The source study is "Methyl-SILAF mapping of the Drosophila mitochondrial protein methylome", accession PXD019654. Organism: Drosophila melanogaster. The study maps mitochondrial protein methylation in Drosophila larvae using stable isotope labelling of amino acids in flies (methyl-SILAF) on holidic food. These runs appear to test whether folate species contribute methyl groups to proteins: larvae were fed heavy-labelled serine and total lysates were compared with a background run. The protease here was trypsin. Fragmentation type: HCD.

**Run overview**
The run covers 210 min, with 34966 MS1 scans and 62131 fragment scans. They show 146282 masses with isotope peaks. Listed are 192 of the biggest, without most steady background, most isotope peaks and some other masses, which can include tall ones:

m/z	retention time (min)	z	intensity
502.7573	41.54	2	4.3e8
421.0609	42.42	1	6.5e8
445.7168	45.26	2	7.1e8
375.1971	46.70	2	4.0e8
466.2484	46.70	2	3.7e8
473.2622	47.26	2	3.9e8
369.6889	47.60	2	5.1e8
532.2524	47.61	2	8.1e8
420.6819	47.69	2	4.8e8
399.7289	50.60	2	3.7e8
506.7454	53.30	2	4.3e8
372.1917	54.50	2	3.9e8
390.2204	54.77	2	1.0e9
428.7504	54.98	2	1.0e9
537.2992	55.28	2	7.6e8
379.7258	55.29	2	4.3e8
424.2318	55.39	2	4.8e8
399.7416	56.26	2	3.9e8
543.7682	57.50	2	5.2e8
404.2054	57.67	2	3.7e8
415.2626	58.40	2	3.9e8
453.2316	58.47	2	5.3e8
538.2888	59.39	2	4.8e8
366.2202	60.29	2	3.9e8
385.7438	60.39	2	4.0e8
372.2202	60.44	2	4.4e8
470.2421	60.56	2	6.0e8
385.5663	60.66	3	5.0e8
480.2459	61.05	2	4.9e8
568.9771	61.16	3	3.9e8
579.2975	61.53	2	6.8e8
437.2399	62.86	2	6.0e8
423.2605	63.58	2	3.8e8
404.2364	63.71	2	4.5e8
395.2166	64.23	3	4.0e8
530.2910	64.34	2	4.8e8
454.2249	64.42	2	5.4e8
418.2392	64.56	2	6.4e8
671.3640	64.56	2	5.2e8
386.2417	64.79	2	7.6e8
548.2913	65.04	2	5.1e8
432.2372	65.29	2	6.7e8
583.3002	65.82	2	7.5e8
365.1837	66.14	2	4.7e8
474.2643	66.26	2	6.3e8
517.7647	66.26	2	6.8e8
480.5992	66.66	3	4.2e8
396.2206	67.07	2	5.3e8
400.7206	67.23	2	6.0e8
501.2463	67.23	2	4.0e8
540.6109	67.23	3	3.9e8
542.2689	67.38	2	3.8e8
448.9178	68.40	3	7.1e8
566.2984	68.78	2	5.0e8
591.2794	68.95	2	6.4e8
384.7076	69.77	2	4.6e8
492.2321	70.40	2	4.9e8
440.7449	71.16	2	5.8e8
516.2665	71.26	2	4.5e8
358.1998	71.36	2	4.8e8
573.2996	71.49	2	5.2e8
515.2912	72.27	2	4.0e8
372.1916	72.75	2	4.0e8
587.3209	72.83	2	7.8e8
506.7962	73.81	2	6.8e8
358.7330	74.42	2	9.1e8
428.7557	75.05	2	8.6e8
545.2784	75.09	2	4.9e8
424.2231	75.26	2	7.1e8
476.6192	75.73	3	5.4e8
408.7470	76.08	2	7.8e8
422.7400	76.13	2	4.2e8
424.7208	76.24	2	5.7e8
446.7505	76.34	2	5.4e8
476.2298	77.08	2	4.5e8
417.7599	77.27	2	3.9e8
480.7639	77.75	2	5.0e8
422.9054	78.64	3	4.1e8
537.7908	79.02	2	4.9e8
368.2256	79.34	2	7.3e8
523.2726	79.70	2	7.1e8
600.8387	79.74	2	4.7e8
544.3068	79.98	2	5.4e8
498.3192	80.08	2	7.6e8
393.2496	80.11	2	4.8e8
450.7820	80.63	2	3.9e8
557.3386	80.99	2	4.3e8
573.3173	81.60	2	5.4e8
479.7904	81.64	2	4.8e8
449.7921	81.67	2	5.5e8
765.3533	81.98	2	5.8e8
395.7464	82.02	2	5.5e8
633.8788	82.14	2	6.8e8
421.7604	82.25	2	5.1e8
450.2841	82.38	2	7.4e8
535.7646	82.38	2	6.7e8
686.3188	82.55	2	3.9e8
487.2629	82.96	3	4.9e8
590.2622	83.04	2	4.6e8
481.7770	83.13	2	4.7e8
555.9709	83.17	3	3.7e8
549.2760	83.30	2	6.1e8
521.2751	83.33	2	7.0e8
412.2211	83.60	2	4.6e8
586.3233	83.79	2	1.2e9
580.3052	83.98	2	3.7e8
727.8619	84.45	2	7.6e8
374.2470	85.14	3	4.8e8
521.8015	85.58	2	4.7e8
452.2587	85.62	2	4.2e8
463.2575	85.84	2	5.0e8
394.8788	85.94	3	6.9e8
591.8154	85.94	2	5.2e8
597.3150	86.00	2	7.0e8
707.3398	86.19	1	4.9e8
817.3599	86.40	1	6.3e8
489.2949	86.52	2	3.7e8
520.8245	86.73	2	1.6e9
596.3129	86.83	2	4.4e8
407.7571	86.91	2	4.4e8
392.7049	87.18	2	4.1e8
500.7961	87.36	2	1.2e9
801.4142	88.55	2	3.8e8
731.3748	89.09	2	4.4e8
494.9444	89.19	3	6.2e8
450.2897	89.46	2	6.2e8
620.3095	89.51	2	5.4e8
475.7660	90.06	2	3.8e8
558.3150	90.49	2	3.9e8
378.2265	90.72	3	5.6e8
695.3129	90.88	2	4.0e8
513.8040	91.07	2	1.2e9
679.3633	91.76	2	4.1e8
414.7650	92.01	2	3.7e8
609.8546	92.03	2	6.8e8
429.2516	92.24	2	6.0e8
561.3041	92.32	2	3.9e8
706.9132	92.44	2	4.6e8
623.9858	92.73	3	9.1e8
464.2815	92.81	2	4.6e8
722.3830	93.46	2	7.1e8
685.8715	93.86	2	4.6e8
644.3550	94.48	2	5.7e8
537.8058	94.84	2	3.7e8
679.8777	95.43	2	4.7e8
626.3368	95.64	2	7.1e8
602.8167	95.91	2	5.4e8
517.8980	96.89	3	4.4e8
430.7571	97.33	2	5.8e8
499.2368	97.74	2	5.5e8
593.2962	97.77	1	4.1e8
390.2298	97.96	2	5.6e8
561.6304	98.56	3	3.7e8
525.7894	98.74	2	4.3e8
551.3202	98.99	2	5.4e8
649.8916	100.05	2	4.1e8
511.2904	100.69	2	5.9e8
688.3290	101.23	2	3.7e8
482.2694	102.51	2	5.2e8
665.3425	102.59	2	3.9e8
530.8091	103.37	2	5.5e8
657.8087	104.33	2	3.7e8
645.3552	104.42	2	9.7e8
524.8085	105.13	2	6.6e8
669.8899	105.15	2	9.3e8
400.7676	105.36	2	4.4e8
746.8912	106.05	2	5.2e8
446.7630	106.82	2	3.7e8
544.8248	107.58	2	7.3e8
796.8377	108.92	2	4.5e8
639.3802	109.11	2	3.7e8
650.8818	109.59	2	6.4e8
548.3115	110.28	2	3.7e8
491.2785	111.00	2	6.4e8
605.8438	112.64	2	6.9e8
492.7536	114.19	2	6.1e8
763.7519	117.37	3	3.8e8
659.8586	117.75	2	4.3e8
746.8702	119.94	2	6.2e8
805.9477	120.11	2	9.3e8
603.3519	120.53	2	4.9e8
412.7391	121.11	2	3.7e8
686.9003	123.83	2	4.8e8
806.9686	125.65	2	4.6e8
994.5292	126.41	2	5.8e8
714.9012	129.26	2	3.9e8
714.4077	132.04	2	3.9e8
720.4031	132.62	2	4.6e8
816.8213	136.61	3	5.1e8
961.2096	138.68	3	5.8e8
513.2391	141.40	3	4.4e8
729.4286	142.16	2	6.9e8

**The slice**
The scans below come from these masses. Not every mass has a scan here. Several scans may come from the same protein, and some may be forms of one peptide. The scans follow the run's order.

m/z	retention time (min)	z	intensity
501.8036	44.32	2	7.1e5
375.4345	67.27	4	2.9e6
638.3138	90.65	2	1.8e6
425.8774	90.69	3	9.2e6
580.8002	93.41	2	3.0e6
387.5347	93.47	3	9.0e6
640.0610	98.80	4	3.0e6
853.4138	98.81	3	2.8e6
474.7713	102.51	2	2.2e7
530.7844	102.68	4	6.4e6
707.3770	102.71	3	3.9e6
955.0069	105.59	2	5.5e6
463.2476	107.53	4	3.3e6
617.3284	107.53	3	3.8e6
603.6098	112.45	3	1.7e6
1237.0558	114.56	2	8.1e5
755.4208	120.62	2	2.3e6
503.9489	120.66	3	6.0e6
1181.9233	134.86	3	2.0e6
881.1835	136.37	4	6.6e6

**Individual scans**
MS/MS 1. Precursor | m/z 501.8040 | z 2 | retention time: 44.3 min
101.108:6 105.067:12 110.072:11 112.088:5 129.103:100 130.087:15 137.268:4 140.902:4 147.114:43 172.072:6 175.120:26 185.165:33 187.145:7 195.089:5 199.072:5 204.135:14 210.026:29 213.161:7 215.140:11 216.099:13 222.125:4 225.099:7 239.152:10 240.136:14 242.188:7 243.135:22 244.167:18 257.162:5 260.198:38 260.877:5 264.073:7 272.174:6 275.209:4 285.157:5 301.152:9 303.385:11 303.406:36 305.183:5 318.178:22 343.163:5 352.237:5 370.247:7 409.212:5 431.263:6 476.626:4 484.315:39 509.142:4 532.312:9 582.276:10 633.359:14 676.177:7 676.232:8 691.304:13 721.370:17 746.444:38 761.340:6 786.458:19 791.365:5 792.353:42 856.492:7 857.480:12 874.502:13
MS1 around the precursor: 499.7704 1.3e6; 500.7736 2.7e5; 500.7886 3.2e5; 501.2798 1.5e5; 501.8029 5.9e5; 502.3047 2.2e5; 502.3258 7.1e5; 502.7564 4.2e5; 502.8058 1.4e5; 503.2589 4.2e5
First choice: KQLTTINGK
Conf.: firm
Source protein: Endonuclease (EndoG, Q7JXB9)
Peak assignments:
101.108 → a1
129.103 → y1-H2O
130.087 → y1-NH3
147.114 → y1
204.135 → y2
239.152 → b2-H2O
240.136 → b2-NH3
257.162 → b2
285.157 → int. ING
301.152 → y3-NH3
318.178 → y3
352.237 → b3-H2O
370.247 → b3
431.263 → y4
532.312 → y5
633.359 → y6
746.444 → y7
856.492 → b8
857.480 → y8-NH3
874.502 → y8

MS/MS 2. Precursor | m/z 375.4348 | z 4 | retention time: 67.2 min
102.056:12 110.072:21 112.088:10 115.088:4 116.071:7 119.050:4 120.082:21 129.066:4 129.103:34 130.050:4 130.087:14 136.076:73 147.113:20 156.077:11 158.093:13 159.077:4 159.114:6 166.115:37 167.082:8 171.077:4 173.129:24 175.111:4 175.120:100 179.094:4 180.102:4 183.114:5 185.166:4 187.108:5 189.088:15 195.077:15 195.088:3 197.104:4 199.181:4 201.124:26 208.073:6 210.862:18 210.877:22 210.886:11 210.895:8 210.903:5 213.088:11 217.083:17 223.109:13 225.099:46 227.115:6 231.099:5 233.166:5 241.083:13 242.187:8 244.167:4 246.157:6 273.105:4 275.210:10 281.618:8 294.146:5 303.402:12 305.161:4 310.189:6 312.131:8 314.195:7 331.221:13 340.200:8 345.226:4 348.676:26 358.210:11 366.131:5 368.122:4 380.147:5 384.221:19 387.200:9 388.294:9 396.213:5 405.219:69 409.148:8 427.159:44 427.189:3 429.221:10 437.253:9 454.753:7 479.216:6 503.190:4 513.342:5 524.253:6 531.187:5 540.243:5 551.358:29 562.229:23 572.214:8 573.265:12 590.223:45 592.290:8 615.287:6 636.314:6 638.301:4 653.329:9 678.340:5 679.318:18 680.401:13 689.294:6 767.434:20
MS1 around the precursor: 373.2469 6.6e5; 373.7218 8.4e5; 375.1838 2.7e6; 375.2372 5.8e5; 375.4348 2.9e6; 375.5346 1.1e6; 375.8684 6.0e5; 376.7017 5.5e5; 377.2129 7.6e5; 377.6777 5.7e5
First choice: SHSDYVLSYDRR picked at isotope +1
Conf.: firm
Source protein: Endonuclease (EndoG, Q7JXB9)
Peak assignments:
110.072 → Imm-H
112.088 → Imm-R-NH3
136.076 → Imm-Y
158.093 → y1-NH3
166.115 → y2(2+)
173.129 → int. LS-CO
175.120 → y1
183.114 → int. LS-H2O
197.104 → a2
201.124 → int. LS
225.099 → b2
305.161 → y4(2+)
312.131 → b3
314.195 → y2-NH3
331.221 → y2
348.676 → y5(2+)
366.131 → int. SDY
396.213 → y6-H2O(2+)
405.219 → y6(2+)
409.148 → b4-H2O
427.159 → b4
429.221 → y3-NH3
454.753 → y7(2+)
479.216 → int. LSYD
503.190 → int. HSDY
562.229 → a5
572.214 → b5-H2O
590.223 → b5
592.290 → y4-NH3
678.340 → y5-H2O
679.318 → y5-NH3
689.294 → b6

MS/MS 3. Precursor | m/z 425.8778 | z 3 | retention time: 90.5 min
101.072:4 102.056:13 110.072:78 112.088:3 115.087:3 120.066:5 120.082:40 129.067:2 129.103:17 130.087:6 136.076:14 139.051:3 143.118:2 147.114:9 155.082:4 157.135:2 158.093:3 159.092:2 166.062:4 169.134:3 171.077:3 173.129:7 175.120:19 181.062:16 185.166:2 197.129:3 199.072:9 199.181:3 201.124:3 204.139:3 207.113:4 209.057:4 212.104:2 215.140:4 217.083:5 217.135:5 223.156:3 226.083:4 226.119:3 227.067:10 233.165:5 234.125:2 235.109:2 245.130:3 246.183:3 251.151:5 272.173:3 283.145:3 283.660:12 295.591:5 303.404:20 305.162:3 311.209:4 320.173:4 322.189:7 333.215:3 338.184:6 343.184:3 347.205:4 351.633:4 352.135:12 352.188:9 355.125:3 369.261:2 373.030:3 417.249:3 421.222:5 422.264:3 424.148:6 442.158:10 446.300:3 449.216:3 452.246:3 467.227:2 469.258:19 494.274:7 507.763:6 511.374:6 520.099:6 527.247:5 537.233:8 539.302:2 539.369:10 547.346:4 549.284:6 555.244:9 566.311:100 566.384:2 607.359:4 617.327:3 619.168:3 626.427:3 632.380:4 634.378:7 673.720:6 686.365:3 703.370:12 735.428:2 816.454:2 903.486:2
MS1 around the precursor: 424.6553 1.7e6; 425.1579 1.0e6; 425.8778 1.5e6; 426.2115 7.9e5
First choice: QDESIHPFFR
Conf.: firm
Source protein: Endonuclease (EndoG, Q7JXB9)
Peak assignments:
101.072 → a1
102.056 → Imm-E
110.072 → Imm-H
112.088 → Imm-R-NH3
120.082 → Imm-F
158.093 → y1-NH3
173.129 → int. SI-CO
175.120 → y1
199.072 → int. ES-H2O
201.124 → int. SI
217.083 → int. ES
217.135 → int. PF-CO
223.156 → int. IH-CO
226.083 → b2-H2O
227.067 → b2-NH3
245.130 → int. PF
251.151 → int. IH
283.660 → y4(2+)
305.162 → y2-NH3
320.173 → int. SIH-H2O
322.189 → y2
338.184 → int. SIH
352.188 → y5(2+)
355.125 → b3-H2O
442.158 → b4-H2O
452.246 → y7(2+)
467.227 → int. ESIH
469.258 → y3
507.763 → y8-H2O(2+)
549.284 → y4-NH3
555.244 → b5-H2O
566.311 → y4
703.370 → y5
816.454 → y6
903.486 → y7

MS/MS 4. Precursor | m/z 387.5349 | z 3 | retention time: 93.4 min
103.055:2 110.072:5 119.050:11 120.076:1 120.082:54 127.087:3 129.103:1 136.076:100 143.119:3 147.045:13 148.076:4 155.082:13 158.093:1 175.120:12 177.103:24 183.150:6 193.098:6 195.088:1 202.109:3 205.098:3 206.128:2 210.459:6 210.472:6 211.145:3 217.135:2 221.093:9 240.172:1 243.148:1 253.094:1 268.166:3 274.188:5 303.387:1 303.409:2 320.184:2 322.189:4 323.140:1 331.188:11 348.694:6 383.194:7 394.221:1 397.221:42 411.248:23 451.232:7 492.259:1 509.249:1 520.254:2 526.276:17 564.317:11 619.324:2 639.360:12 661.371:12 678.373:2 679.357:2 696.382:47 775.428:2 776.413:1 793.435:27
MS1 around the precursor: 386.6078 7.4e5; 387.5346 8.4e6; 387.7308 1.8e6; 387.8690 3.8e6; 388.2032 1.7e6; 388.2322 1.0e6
First choice: YGFPGLDHVR
Conf.: firm
Source protein: Endonuclease (EndoG, Q7JXB9)
Peak assignments:
110.072 → Imm-H
120.082 → Imm-F
127.087 → int. PG-CO
136.076 → Imm-Y
155.082 → int. PG
158.093 → y1-NH3
175.120 → y1
177.103 → int. GF-CO
193.098 → a2
205.098 → int. GF
206.128 → y3(2+)
221.093 → b2
253.094 → int. DH
268.166 → int. PGL
274.188 → y2
320.184 → y5(2+)
348.694 → y6(2+)
383.194 → int. PGLD
394.221 → y3-NH3
397.221 → y7(2+)
411.248 → y3
509.249 → y4-NH3
520.254 → int. PGLDH
526.276 → y4
619.324 → int. PGLDHV
639.360 → y5
678.373 → y6-H2O
679.357 → y6-NH3
696.382 → y6
775.428 → y7-H2O
776.413 → y7-NH3
793.435 → y7

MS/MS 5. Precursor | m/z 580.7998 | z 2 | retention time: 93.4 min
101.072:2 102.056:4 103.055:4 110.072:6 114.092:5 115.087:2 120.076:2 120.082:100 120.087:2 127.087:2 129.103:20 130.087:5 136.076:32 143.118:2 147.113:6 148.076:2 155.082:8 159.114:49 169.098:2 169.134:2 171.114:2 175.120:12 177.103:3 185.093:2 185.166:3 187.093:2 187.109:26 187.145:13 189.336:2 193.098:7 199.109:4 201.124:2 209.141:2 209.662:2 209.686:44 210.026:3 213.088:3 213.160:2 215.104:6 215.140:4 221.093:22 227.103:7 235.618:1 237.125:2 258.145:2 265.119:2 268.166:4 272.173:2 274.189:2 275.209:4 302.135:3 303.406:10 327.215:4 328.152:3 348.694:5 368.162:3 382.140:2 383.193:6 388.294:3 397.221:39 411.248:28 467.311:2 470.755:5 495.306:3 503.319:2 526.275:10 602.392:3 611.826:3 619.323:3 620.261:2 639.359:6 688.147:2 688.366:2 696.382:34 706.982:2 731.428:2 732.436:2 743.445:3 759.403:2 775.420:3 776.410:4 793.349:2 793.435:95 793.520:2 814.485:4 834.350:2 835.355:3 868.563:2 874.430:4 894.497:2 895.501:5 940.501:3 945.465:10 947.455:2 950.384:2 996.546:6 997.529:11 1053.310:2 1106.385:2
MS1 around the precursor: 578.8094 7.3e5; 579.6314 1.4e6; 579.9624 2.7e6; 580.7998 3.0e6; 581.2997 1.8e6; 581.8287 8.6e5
The same neutral mass as scan 4, in a different charge state and at about the same time. The peaks in common include scan 4's y2, y3, y4, y5, y6, y6(2+), y7 and y7(2+).
First choice: YGFPGLDHVR
Conf.: firm
Source protein: Endonuclease (EndoG, Q7JXB9)
Peak assignments:
110.072 → Imm-H
120.082 → Imm-F
127.087 → int. PG-CO
136.076 → Imm-Y
143.118 → int. GL-CO
155.082 → int. PG
171.114 → int. GL
175.120 → y1
193.098 → a2
221.093 → b2
268.166 → int. PGL
274.189 → y2
348.694 → y6(2+)
368.162 → b3
383.193 → int. PGLD
397.221 → y7(2+)
411.248 → y3
470.755 → y8(2+)
526.275 → y4
619.323 → int. PGLDHV
639.359 → y5
696.382 → y6
775.420 → y7-H2O
776.410 → y7-NH3
793.435 → y7
940.501 → y8
997.529 → y9
Looks chimeric with: SVDVDPETYEVDIKK/3 at m/z 579.63, with y1 147.113, b2 187.109, y2 275.209, b3 302.135, y3 388.294, y4 503.319, y5 602.392, y6 731.428, y7 894.497

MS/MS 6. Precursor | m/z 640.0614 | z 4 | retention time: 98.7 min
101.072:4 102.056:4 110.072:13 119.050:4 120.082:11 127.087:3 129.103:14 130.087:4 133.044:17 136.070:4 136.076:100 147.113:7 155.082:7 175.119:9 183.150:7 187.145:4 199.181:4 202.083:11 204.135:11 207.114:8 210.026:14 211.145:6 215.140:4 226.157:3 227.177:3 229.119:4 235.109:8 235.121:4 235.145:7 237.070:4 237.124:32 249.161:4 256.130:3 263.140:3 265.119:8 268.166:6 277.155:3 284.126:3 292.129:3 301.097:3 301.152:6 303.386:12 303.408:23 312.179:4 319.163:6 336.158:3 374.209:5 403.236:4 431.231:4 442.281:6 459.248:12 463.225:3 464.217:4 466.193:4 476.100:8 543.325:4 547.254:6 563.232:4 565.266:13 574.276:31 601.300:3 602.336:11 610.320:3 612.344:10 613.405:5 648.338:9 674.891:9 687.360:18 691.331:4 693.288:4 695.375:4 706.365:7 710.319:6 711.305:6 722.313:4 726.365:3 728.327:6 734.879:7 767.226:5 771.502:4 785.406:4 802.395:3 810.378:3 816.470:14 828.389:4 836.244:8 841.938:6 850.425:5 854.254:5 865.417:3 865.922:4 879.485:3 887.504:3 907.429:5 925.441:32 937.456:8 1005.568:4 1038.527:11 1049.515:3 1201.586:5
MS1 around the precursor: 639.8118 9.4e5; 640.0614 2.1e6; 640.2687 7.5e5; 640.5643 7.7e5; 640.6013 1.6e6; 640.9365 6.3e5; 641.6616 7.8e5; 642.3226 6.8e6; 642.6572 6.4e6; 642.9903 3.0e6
First choice: TYSNVYVC(cam)TGPLYLPHKEDDGK picked at isotope +1
Conf.: firm
Source protein: Endonuclease (EndoG, Q7JXB9)
Peak assignments:
102.056 → Imm-E
110.072 → Imm-H
127.087 → int. GP-CO
129.103 → y1-H2O
130.087 → y1-NH3
133.044 → Imm-C(cam)
136.076 → Imm-Y
147.113 → y1
155.082 → int. GP
183.150 → int. PL-CO
202.083 → int. SN
204.135 → y2
211.145 → int. PL
235.121 → int. PH
235.145 → int. VY-CO
237.124 → a2
249.161 → int. LY-CO
256.130 → int. TGP
263.140 → int. VY
265.119 → b2
268.166 → int. GPL
277.155 → int. LY
301.152 → y3-H2O
319.163 → y3
374.209 → int. PLY
431.231 → int. GPLY
463.225 → y8(2+)
464.217 → int. YSNV
466.193 → b4
547.254 → b5-H2O
563.232 → y5
565.266 → b5
601.300 → y10(2+)
691.331 → y6
706.365 → y12(2+)
710.319 → b6-H2O
711.305 → b6-NH3
722.313 → int. PHKEDD
726.365 → y13-NH3(2+)
728.327 → b6
734.879 → y13(2+)
785.406 → y14(2+)
810.378 → b7-NH3
828.389 → y7
865.417 → y15(2+)
865.922 → y15(2+) 13C
907.429 → y8-H2O
925.441 → y8
1038.527 → y9
1201.586 → y10

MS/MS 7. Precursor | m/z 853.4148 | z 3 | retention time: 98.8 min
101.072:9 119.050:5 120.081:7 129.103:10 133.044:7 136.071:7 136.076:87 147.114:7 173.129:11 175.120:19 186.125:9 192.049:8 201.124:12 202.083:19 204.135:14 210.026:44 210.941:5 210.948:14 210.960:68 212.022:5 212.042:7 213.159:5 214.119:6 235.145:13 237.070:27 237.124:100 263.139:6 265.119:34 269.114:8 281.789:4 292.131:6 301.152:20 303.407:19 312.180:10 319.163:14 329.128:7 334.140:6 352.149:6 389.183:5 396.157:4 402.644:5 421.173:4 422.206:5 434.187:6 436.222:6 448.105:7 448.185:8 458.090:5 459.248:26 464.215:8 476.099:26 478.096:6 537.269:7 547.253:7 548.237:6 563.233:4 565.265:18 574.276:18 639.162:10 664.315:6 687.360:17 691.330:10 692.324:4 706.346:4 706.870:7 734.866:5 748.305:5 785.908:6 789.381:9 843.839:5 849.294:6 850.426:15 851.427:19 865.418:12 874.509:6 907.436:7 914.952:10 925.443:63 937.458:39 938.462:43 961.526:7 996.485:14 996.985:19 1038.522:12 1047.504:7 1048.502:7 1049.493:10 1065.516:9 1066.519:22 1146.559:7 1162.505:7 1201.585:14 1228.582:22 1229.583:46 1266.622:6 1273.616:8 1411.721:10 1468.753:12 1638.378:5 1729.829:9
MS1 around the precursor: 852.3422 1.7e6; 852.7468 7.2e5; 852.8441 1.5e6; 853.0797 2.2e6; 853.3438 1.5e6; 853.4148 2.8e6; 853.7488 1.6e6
First choice: TYSNVYVC(cam)TGPLYLPHKEDDGK picked at isotope +2
Conf.: firm
Source protein: Endonuclease (EndoG, Q7JXB9)
Peak assignments:
129.103 → y1-H2O
133.044 → Imm-C(cam)
136.076 → Imm-Y
147.114 → y1
186.125 → y2-H2O
204.135 → y2
237.124 → a2
265.119 → b2
301.152 → y3-H2O
319.163 → y3
334.140 → b3-H2O
352.149 → b3
434.187 → y4
448.185 → b4-H2O
464.215 → int. YSNV
537.269 → a5
547.253 → b5-H2O
548.237 → b5-NH3
563.233 → y5
565.265 → b5
691.330 → y6
865.418 → y15(2+)
907.436 → y8-H2O
914.952 → y16(2+)
925.443 → y8
996.485 → y17(2+)
996.985 → y17(2+) 13C
1038.522 → y9
1146.559 → y20(2+)
1201.585 → y10
1411.721 → y12
1468.753 → y13
1729.829 → y15

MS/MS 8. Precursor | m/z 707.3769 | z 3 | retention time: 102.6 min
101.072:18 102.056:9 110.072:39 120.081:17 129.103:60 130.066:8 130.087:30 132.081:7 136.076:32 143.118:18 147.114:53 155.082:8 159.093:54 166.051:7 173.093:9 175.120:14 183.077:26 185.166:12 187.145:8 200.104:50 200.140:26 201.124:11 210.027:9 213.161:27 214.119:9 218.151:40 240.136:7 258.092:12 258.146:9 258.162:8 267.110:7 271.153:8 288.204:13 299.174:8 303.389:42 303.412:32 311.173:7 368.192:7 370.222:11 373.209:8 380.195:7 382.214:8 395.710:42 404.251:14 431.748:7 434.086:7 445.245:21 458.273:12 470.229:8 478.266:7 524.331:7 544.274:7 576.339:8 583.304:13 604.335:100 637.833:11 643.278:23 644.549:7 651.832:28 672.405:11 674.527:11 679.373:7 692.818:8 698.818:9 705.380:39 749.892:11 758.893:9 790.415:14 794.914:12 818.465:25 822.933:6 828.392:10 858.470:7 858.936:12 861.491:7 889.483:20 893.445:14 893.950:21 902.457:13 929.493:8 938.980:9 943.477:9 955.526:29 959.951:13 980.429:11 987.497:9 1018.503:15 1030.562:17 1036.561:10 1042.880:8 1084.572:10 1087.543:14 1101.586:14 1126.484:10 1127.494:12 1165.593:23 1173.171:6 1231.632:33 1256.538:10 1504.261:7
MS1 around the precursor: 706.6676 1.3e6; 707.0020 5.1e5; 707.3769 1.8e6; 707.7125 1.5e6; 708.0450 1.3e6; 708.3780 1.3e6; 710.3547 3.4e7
First choice: NRVPHWVFEHLTAESVAK
Conf.: firm
Source protein: Endonuclease (EndoG, Q7JXB9)
Peak assignments:
102.056 → Imm-E
110.072 → Imm-H
120.081 → Imm-F
129.103 → y1-H2O
130.087 → y1-NH3
147.114 → y1
155.082 → int. TA-H2O
159.093 → Imm-W
173.093 → int. TA
200.140 → y2-H2O
201.124 → y2-NH3
218.151 → y2
258.146 → y5-H2O(2+)
267.110 → int. EH
271.153 → b2
370.222 → b3
380.195 → int. EHL
395.710 → b6(2+)
404.251 → y4
445.245 → b7(2+)
478.266 → y9(2+)
576.339 → a5
583.304 → b9(2+)
604.335 → b5
651.832 → b10(2+)
705.380 → y7
749.892 → b12-H2O(2+)
758.893 → b12(2+)
790.415 → b6
818.465 → y8
858.936 → b14(2+)
861.491 → a7
889.483 → b7
893.445 → b15-H2O(2+)
893.950 → b15-H2O(2+) 13C
902.457 → b15(2+)
943.477 → b16-NH3(2+)
955.526 → y9
1036.561 → b8
1084.572 → y10
1165.593 → b9
1231.632 → y11

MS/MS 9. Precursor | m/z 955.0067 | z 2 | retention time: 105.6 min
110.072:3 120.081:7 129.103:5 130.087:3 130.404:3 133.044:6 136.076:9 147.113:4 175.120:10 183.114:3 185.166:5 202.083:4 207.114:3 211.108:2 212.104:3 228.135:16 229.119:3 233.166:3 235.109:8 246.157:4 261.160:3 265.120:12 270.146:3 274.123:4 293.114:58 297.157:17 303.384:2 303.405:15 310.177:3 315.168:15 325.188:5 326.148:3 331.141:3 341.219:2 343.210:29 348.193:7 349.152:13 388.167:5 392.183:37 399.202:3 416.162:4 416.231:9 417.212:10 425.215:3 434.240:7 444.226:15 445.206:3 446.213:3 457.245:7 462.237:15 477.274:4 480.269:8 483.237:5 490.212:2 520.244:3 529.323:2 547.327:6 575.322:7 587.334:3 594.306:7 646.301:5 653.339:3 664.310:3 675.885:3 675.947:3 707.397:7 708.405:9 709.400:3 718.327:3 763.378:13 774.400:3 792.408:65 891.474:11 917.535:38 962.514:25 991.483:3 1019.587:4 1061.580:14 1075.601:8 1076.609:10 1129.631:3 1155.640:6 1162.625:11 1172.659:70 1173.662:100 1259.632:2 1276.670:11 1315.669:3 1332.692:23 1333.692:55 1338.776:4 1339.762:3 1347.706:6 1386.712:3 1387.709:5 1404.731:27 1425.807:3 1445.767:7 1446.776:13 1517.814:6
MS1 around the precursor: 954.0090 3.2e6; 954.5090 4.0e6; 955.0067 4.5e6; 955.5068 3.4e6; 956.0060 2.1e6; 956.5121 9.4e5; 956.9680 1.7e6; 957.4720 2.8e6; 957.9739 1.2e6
First choice: YEVIGANTVAVPTHFYK
Conf.: good
Source protein: Endonuclease (EndoG, Q7JXB9)
Peak assignments:
110.072 → Imm-H
120.081 → Imm-F
129.103 → y1-H2O
130.087 → y1-NH3
136.076 → Imm-Y
147.113 → y1
265.120 → a2
293.114 → b2
310.177 → y2
341.219 → int. VIGA
392.183 → b3
457.245 → y3
483.237 → int. PTHF
594.306 → y4
646.301 → int. PTHFY
774.400 → y6-H2O
792.408 → y6
891.474 → y7
962.514 → y8
1061.580 → y9
1162.625 → y10
1276.670 → y11
1347.706 → y12
1386.712 → y13-H2O
1387.709 → y13-NH3
1404.731 → y13
1517.814 → y14
Looks chimeric with: LNSFIC(cam)PGTPIGGLHPAR/2 at m/z 954.01, with y1 175.120, b2 228.135, y2 246.157, b3 315.168, y3 343.210, b4 462.237, y4 480.269, b5 575.322, y7 707.397, y9 917.535, y11 1075.601, y12 1172.659, y13 1332.692, y14 1445.767

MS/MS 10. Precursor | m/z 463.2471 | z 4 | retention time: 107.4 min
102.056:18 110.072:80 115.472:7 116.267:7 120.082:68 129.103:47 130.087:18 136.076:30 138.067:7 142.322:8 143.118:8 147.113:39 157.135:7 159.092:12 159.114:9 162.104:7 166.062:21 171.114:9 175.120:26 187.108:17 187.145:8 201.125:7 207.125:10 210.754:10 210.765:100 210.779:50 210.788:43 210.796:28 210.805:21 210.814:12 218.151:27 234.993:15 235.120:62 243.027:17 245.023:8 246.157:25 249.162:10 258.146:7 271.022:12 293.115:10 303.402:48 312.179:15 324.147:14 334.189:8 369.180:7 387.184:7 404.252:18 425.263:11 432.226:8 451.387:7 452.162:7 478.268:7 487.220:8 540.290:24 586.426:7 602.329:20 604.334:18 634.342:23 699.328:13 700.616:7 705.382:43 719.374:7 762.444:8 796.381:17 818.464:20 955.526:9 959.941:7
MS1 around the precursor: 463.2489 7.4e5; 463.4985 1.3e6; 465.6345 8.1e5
Compared with scan 8, this peptide measures about 270.15 Da lighter. Recurring here: that scan's y1, y2, y4, y7, y8, y9 and y9(2+). Moved by the same mass: that scan's b5 to 334.189 (b3 here).
First choice: VPHWVFEHLTAESVAK
Conf.: firm
Source protein: Endonuclease (EndoG, Q7JXB9)
Peak assignments:
102.056 → Imm-E
110.072 → Imm-H
120.082 → Imm-F
129.103 → y1-H2O
130.087 → y1-NH3
147.113 → y1
159.092 → Imm-W
159.114 → y3(2+)
201.125 → y2-NH3
218.151 → y2
258.146 → y5-H2O(2+)
334.189 → b3
404.252 → y4
478.268 → y9(2+)
604.334 → y6
705.382 → y7
796.381 → int. PHWVFE
818.464 → y8
955.526 → y9

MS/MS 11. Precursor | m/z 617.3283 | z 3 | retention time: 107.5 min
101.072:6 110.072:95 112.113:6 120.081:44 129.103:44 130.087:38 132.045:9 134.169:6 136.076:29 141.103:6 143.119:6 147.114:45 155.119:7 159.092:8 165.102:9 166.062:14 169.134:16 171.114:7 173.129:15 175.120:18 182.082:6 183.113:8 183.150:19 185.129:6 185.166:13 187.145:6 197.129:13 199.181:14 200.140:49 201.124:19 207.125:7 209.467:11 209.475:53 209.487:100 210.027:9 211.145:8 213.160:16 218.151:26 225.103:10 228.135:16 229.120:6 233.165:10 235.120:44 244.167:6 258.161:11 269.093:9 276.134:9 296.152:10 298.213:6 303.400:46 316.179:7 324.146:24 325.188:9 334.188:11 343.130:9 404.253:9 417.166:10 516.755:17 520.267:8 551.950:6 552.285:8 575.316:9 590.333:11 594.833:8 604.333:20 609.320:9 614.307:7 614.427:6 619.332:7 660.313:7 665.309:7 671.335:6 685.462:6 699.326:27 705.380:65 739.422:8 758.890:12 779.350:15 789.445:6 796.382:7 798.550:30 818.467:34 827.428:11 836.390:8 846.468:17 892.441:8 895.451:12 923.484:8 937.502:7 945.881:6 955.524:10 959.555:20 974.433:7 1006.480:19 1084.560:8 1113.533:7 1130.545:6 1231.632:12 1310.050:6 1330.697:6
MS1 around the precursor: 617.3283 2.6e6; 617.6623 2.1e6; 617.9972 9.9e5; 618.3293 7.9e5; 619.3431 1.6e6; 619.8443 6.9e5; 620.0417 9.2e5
Same neutral mass as scan 10, at another charge and at about the same time. Recurring here: that scan's b3, y1, y2, y4, y6, y7, y8 and y9.
First choice: VPHWVFEHLTAESVAK
Conf.: firm
Source protein: Endonuclease (EndoG, Q7JXB9)
Peak assignments:
110.072 → Imm-H
120.081 → Imm-F
129.103 → y1-H2O
130.087 → y1-NH3
147.114 → y1
159.092 → Imm-W
169.134 → a2
197.129 → b2
200.140 → y2-H2O
201.124 → y2-NH3
218.151 → y2
316.179 → b3-H2O
334.188 → b3
404.253 → y4
516.755 → b8(2+)
520.267 → b4
551.950 → y14(3+)
552.285 → y14(3+) 13C
604.333 → y6
619.332 → b5
705.380 → y7
758.890 → y13(2+)
796.382 → int. PHWVFE
818.467 → y8
827.428 → y14(2+)
895.451 → b7
937.502 → y9-H2O
955.524 → y9
1084.560 → y10
1231.632 → y11
1330.697 → y12

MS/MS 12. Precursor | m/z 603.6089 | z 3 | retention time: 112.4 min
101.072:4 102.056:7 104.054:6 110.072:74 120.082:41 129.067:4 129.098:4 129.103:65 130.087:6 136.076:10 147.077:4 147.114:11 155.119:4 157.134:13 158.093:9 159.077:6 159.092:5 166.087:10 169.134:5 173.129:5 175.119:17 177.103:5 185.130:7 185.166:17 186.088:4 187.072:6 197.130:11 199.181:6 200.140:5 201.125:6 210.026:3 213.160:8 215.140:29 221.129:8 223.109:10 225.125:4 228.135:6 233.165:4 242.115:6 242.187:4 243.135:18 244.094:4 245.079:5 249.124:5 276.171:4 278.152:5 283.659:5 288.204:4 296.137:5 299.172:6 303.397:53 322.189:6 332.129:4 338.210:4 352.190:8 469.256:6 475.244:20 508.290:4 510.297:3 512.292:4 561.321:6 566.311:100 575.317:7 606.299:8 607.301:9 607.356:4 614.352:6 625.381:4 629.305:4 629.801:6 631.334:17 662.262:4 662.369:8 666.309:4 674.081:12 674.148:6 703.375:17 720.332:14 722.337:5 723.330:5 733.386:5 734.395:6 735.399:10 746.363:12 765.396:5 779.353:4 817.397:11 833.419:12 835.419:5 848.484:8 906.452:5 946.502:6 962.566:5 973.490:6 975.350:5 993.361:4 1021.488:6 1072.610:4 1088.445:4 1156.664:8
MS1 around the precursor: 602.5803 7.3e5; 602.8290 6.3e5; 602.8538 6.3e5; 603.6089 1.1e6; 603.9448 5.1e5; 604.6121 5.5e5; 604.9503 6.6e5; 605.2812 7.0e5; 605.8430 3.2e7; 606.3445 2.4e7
Against scan 3, this peptide measures about 533.19 Da heavier. The peaks in common include that scan's y1, y2, y3, y4, y4(2+), y5 and y5(2+).
First choice: C(pyrocam)DFKQDESIHPFFR
Conf.: good
Source protein: Endonuclease (EndoG, Q7JXB9)
Peak assignments:
101.072 → Imm-Q
102.056 → Imm-E
110.072 → Imm-H
120.082 → Imm-F
158.093 → y1-NH3
175.119 → y1
283.659 → y4(2+)
322.189 → y2
352.190 → y5(2+)
469.256 → y3
566.311 → y4
629.305 → y10-H2O(2+)
629.801 → y10-NH3(2+)
662.262 → b5
703.375 → y5
833.419 → y13(2+)
975.350 → b8-H2O
993.361 → b8
1088.445 → b9-H2O

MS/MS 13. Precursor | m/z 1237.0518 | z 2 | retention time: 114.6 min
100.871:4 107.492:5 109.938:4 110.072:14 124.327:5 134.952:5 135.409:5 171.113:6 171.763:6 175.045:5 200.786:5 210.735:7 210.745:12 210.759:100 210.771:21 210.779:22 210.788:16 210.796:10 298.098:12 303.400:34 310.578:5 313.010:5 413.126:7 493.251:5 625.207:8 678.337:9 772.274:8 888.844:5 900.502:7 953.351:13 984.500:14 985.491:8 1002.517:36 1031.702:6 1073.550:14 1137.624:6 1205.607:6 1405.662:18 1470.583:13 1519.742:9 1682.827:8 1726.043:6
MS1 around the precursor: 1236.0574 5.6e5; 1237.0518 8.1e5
First choice: HC(cam)DETFYLSN(deam)MAPQVGQGFNR picked at isotope +1
Conf.: fair
Could also be: HC(cam)DETFYLSNMAPQVGQGFNR picked at isotope +2 (speculative)
Source protein: Endonuclease (EndoG, Q7JXB9)
Peak assignments, taking the likeliest candidate:
110.072 → Imm-H
298.098 → b2
413.126 → b3
493.251 → y4
625.207 → b5-H2O
678.337 → y6
772.274 → b6-H2O
953.351 → b7
985.491 → y9-NH3
1002.517 → y9
1073.550 → y10
1470.583 → b12
1519.742 → y14

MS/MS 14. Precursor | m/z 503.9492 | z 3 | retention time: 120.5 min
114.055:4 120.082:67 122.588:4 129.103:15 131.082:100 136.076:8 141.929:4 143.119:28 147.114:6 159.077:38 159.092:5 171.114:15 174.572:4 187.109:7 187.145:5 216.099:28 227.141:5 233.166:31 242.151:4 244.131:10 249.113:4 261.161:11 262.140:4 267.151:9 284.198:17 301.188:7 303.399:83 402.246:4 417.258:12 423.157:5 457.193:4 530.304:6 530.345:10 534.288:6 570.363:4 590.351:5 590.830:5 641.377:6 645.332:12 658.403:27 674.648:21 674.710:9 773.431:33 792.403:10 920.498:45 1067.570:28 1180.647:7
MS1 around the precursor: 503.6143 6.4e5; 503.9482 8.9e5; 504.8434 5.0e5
First choice: SAGLLFFDQINRK picked at isotope +1
Conf.: firm
Source protein: Endonuclease (EndoG, Q7JXB9)
Peak assignments:
120.082 → Imm-F
129.103 → y1-H2O
131.082 → a2
143.119 → int. GL-CO
147.114 → y1
159.077 → b2
171.114 → int. GL
216.099 → b3
233.166 → int. LF-CO
242.151 → int. QI
261.161 → int. LF
284.198 → int. GLL
417.258 → y3
530.345 → y4
534.288 → y8(2+)
590.830 → y9(2+)
641.377 → y5-NH3
658.403 → y5
773.431 → y6
920.498 → y7
1067.570 → y8
1180.647 → y9

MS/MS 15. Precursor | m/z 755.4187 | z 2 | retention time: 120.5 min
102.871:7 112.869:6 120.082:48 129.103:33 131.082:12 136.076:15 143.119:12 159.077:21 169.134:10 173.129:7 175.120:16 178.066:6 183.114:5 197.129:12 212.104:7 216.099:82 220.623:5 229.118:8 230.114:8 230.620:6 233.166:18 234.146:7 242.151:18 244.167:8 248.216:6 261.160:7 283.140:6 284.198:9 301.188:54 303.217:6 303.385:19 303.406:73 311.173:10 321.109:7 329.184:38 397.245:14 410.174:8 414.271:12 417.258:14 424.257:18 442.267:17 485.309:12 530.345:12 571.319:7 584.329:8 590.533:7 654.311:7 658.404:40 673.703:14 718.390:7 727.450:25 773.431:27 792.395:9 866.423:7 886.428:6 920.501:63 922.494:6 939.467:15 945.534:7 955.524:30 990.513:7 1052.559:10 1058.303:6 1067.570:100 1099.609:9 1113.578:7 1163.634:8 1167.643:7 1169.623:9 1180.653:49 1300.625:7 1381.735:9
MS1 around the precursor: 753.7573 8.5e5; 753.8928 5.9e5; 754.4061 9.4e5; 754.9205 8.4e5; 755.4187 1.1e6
First choice: SAGLLFFDQINRK picked at isotope +1
Conf.: firm
Source protein: Endonuclease (EndoG, Q7JXB9)
Peak assignments:
120.082 → Imm-F
129.103 → y1-H2O
131.082 → a2
159.077 → b2
216.099 → b3
233.166 → int. LF-CO
242.151 → int. QI
261.160 → int. LF
284.198 → int. GLL
301.188 → a4
303.217 → y2
311.173 → b4-H2O
329.184 → b4
410.174 → int. FFD
414.271 → a5
417.258 → y3
424.257 → b5-H2O
442.267 → b5
530.345 → y4
658.404 → y5
718.390 → b7-H2O
773.431 → y6
920.501 → y7
1067.570 → y8
1163.634 → y9-NH3
1180.653 → y9

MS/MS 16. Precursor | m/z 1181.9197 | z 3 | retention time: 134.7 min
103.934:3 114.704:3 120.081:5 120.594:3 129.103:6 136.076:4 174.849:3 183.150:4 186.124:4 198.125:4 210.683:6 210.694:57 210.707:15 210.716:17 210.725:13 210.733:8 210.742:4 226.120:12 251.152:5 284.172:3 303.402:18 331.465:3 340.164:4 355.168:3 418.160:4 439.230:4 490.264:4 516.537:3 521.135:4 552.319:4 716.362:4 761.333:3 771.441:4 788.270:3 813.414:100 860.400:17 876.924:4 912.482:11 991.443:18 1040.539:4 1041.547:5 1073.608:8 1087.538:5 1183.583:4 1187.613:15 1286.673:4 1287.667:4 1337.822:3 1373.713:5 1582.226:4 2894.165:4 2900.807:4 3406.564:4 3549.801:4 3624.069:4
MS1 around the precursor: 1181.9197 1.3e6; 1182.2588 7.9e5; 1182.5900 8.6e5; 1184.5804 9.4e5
First choice: LHMESYVMPNQVISNDTPISVFQVPPESVER picked at isotope +1
Conf.: fair
Could also be: LHMESYVMPNQVISN(deam)DTPISVFQVPPESVER (speculative); LHMESYVMPN(deam)QVISNDTPISVFQVPPESVER (speculative)
Source protein: Endonuclease (EndoG, Q7JXB9)
Peak assignments, taking the likeliest candidate:
120.081 → Imm-F
136.076 → Imm-Y
251.152 → b2
340.164 → int. PNQ
418.160 → int. SNDT
439.230 → int. PNQV
490.264 → y4
552.319 → int. PNQVI
716.362 → y6
761.333 → b6
813.414 → y7
860.400 → b7
912.482 → y8
991.443 → b8
1040.539 → y9
1041.547 → y9 13C
1187.613 → y10
1286.673 → y11
1287.667 → y11 13C
1373.713 → y12

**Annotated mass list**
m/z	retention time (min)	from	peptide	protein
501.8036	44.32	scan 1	KQLTTINGK	EndoG
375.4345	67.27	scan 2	SHSDYVLSYDRR picked at isotope +1	EndoG
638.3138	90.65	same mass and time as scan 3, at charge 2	QDESIHPFFR	EndoG
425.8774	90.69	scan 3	QDESIHPFFR	EndoG
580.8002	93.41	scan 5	YGFPGLDHVR	EndoG
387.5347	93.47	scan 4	YGFPGLDHVR	EndoG
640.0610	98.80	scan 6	TYSNVYVC(cam)TGPLYLPHKEDDGK picked at isotope +1	EndoG
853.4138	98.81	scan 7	TYSNVYVC(cam)TGPLYLPHKEDDGK picked at isotope +2	EndoG
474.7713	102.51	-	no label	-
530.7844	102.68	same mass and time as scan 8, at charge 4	NRVPHWVFEHLTAESVAK	EndoG
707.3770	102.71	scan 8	NRVPHWVFEHLTAESVAK	EndoG
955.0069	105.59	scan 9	YEVIGANTVAVPTHFYK	EndoG
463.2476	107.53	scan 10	VPHWVFEHLTAESVAK	EndoG
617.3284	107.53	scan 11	VPHWVFEHLTAESVAK	EndoG
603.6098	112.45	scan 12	C(pyrocam)DFKQDESIHPFFR	EndoG
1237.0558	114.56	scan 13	HC(cam)DETFYLSN(deam)MAPQVGQGFNR picked at isotope +1 (uncertain)	EndoG
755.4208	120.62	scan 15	SAGLLFFDQINRK picked at isotope +1	EndoG
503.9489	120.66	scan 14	SAGLLFFDQINRK picked at isotope +1	EndoG
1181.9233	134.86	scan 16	LHMESYVMPNQVISNDTPISVFQVPPESVER picked at isotope +1 (uncertain)	EndoG
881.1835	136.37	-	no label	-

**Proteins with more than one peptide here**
- Scans 1, 2, 3, 4, 5, 6, 7, 8, 9, 10, 11, 12, 13, 14, 15 and 16: 12 peptides of Endonuclease (EndoG, Q7JXB9). These scans cover residues 79-118, 127-140, 168-188, 204-225, 230-246 and 257-308 of its 310 residues.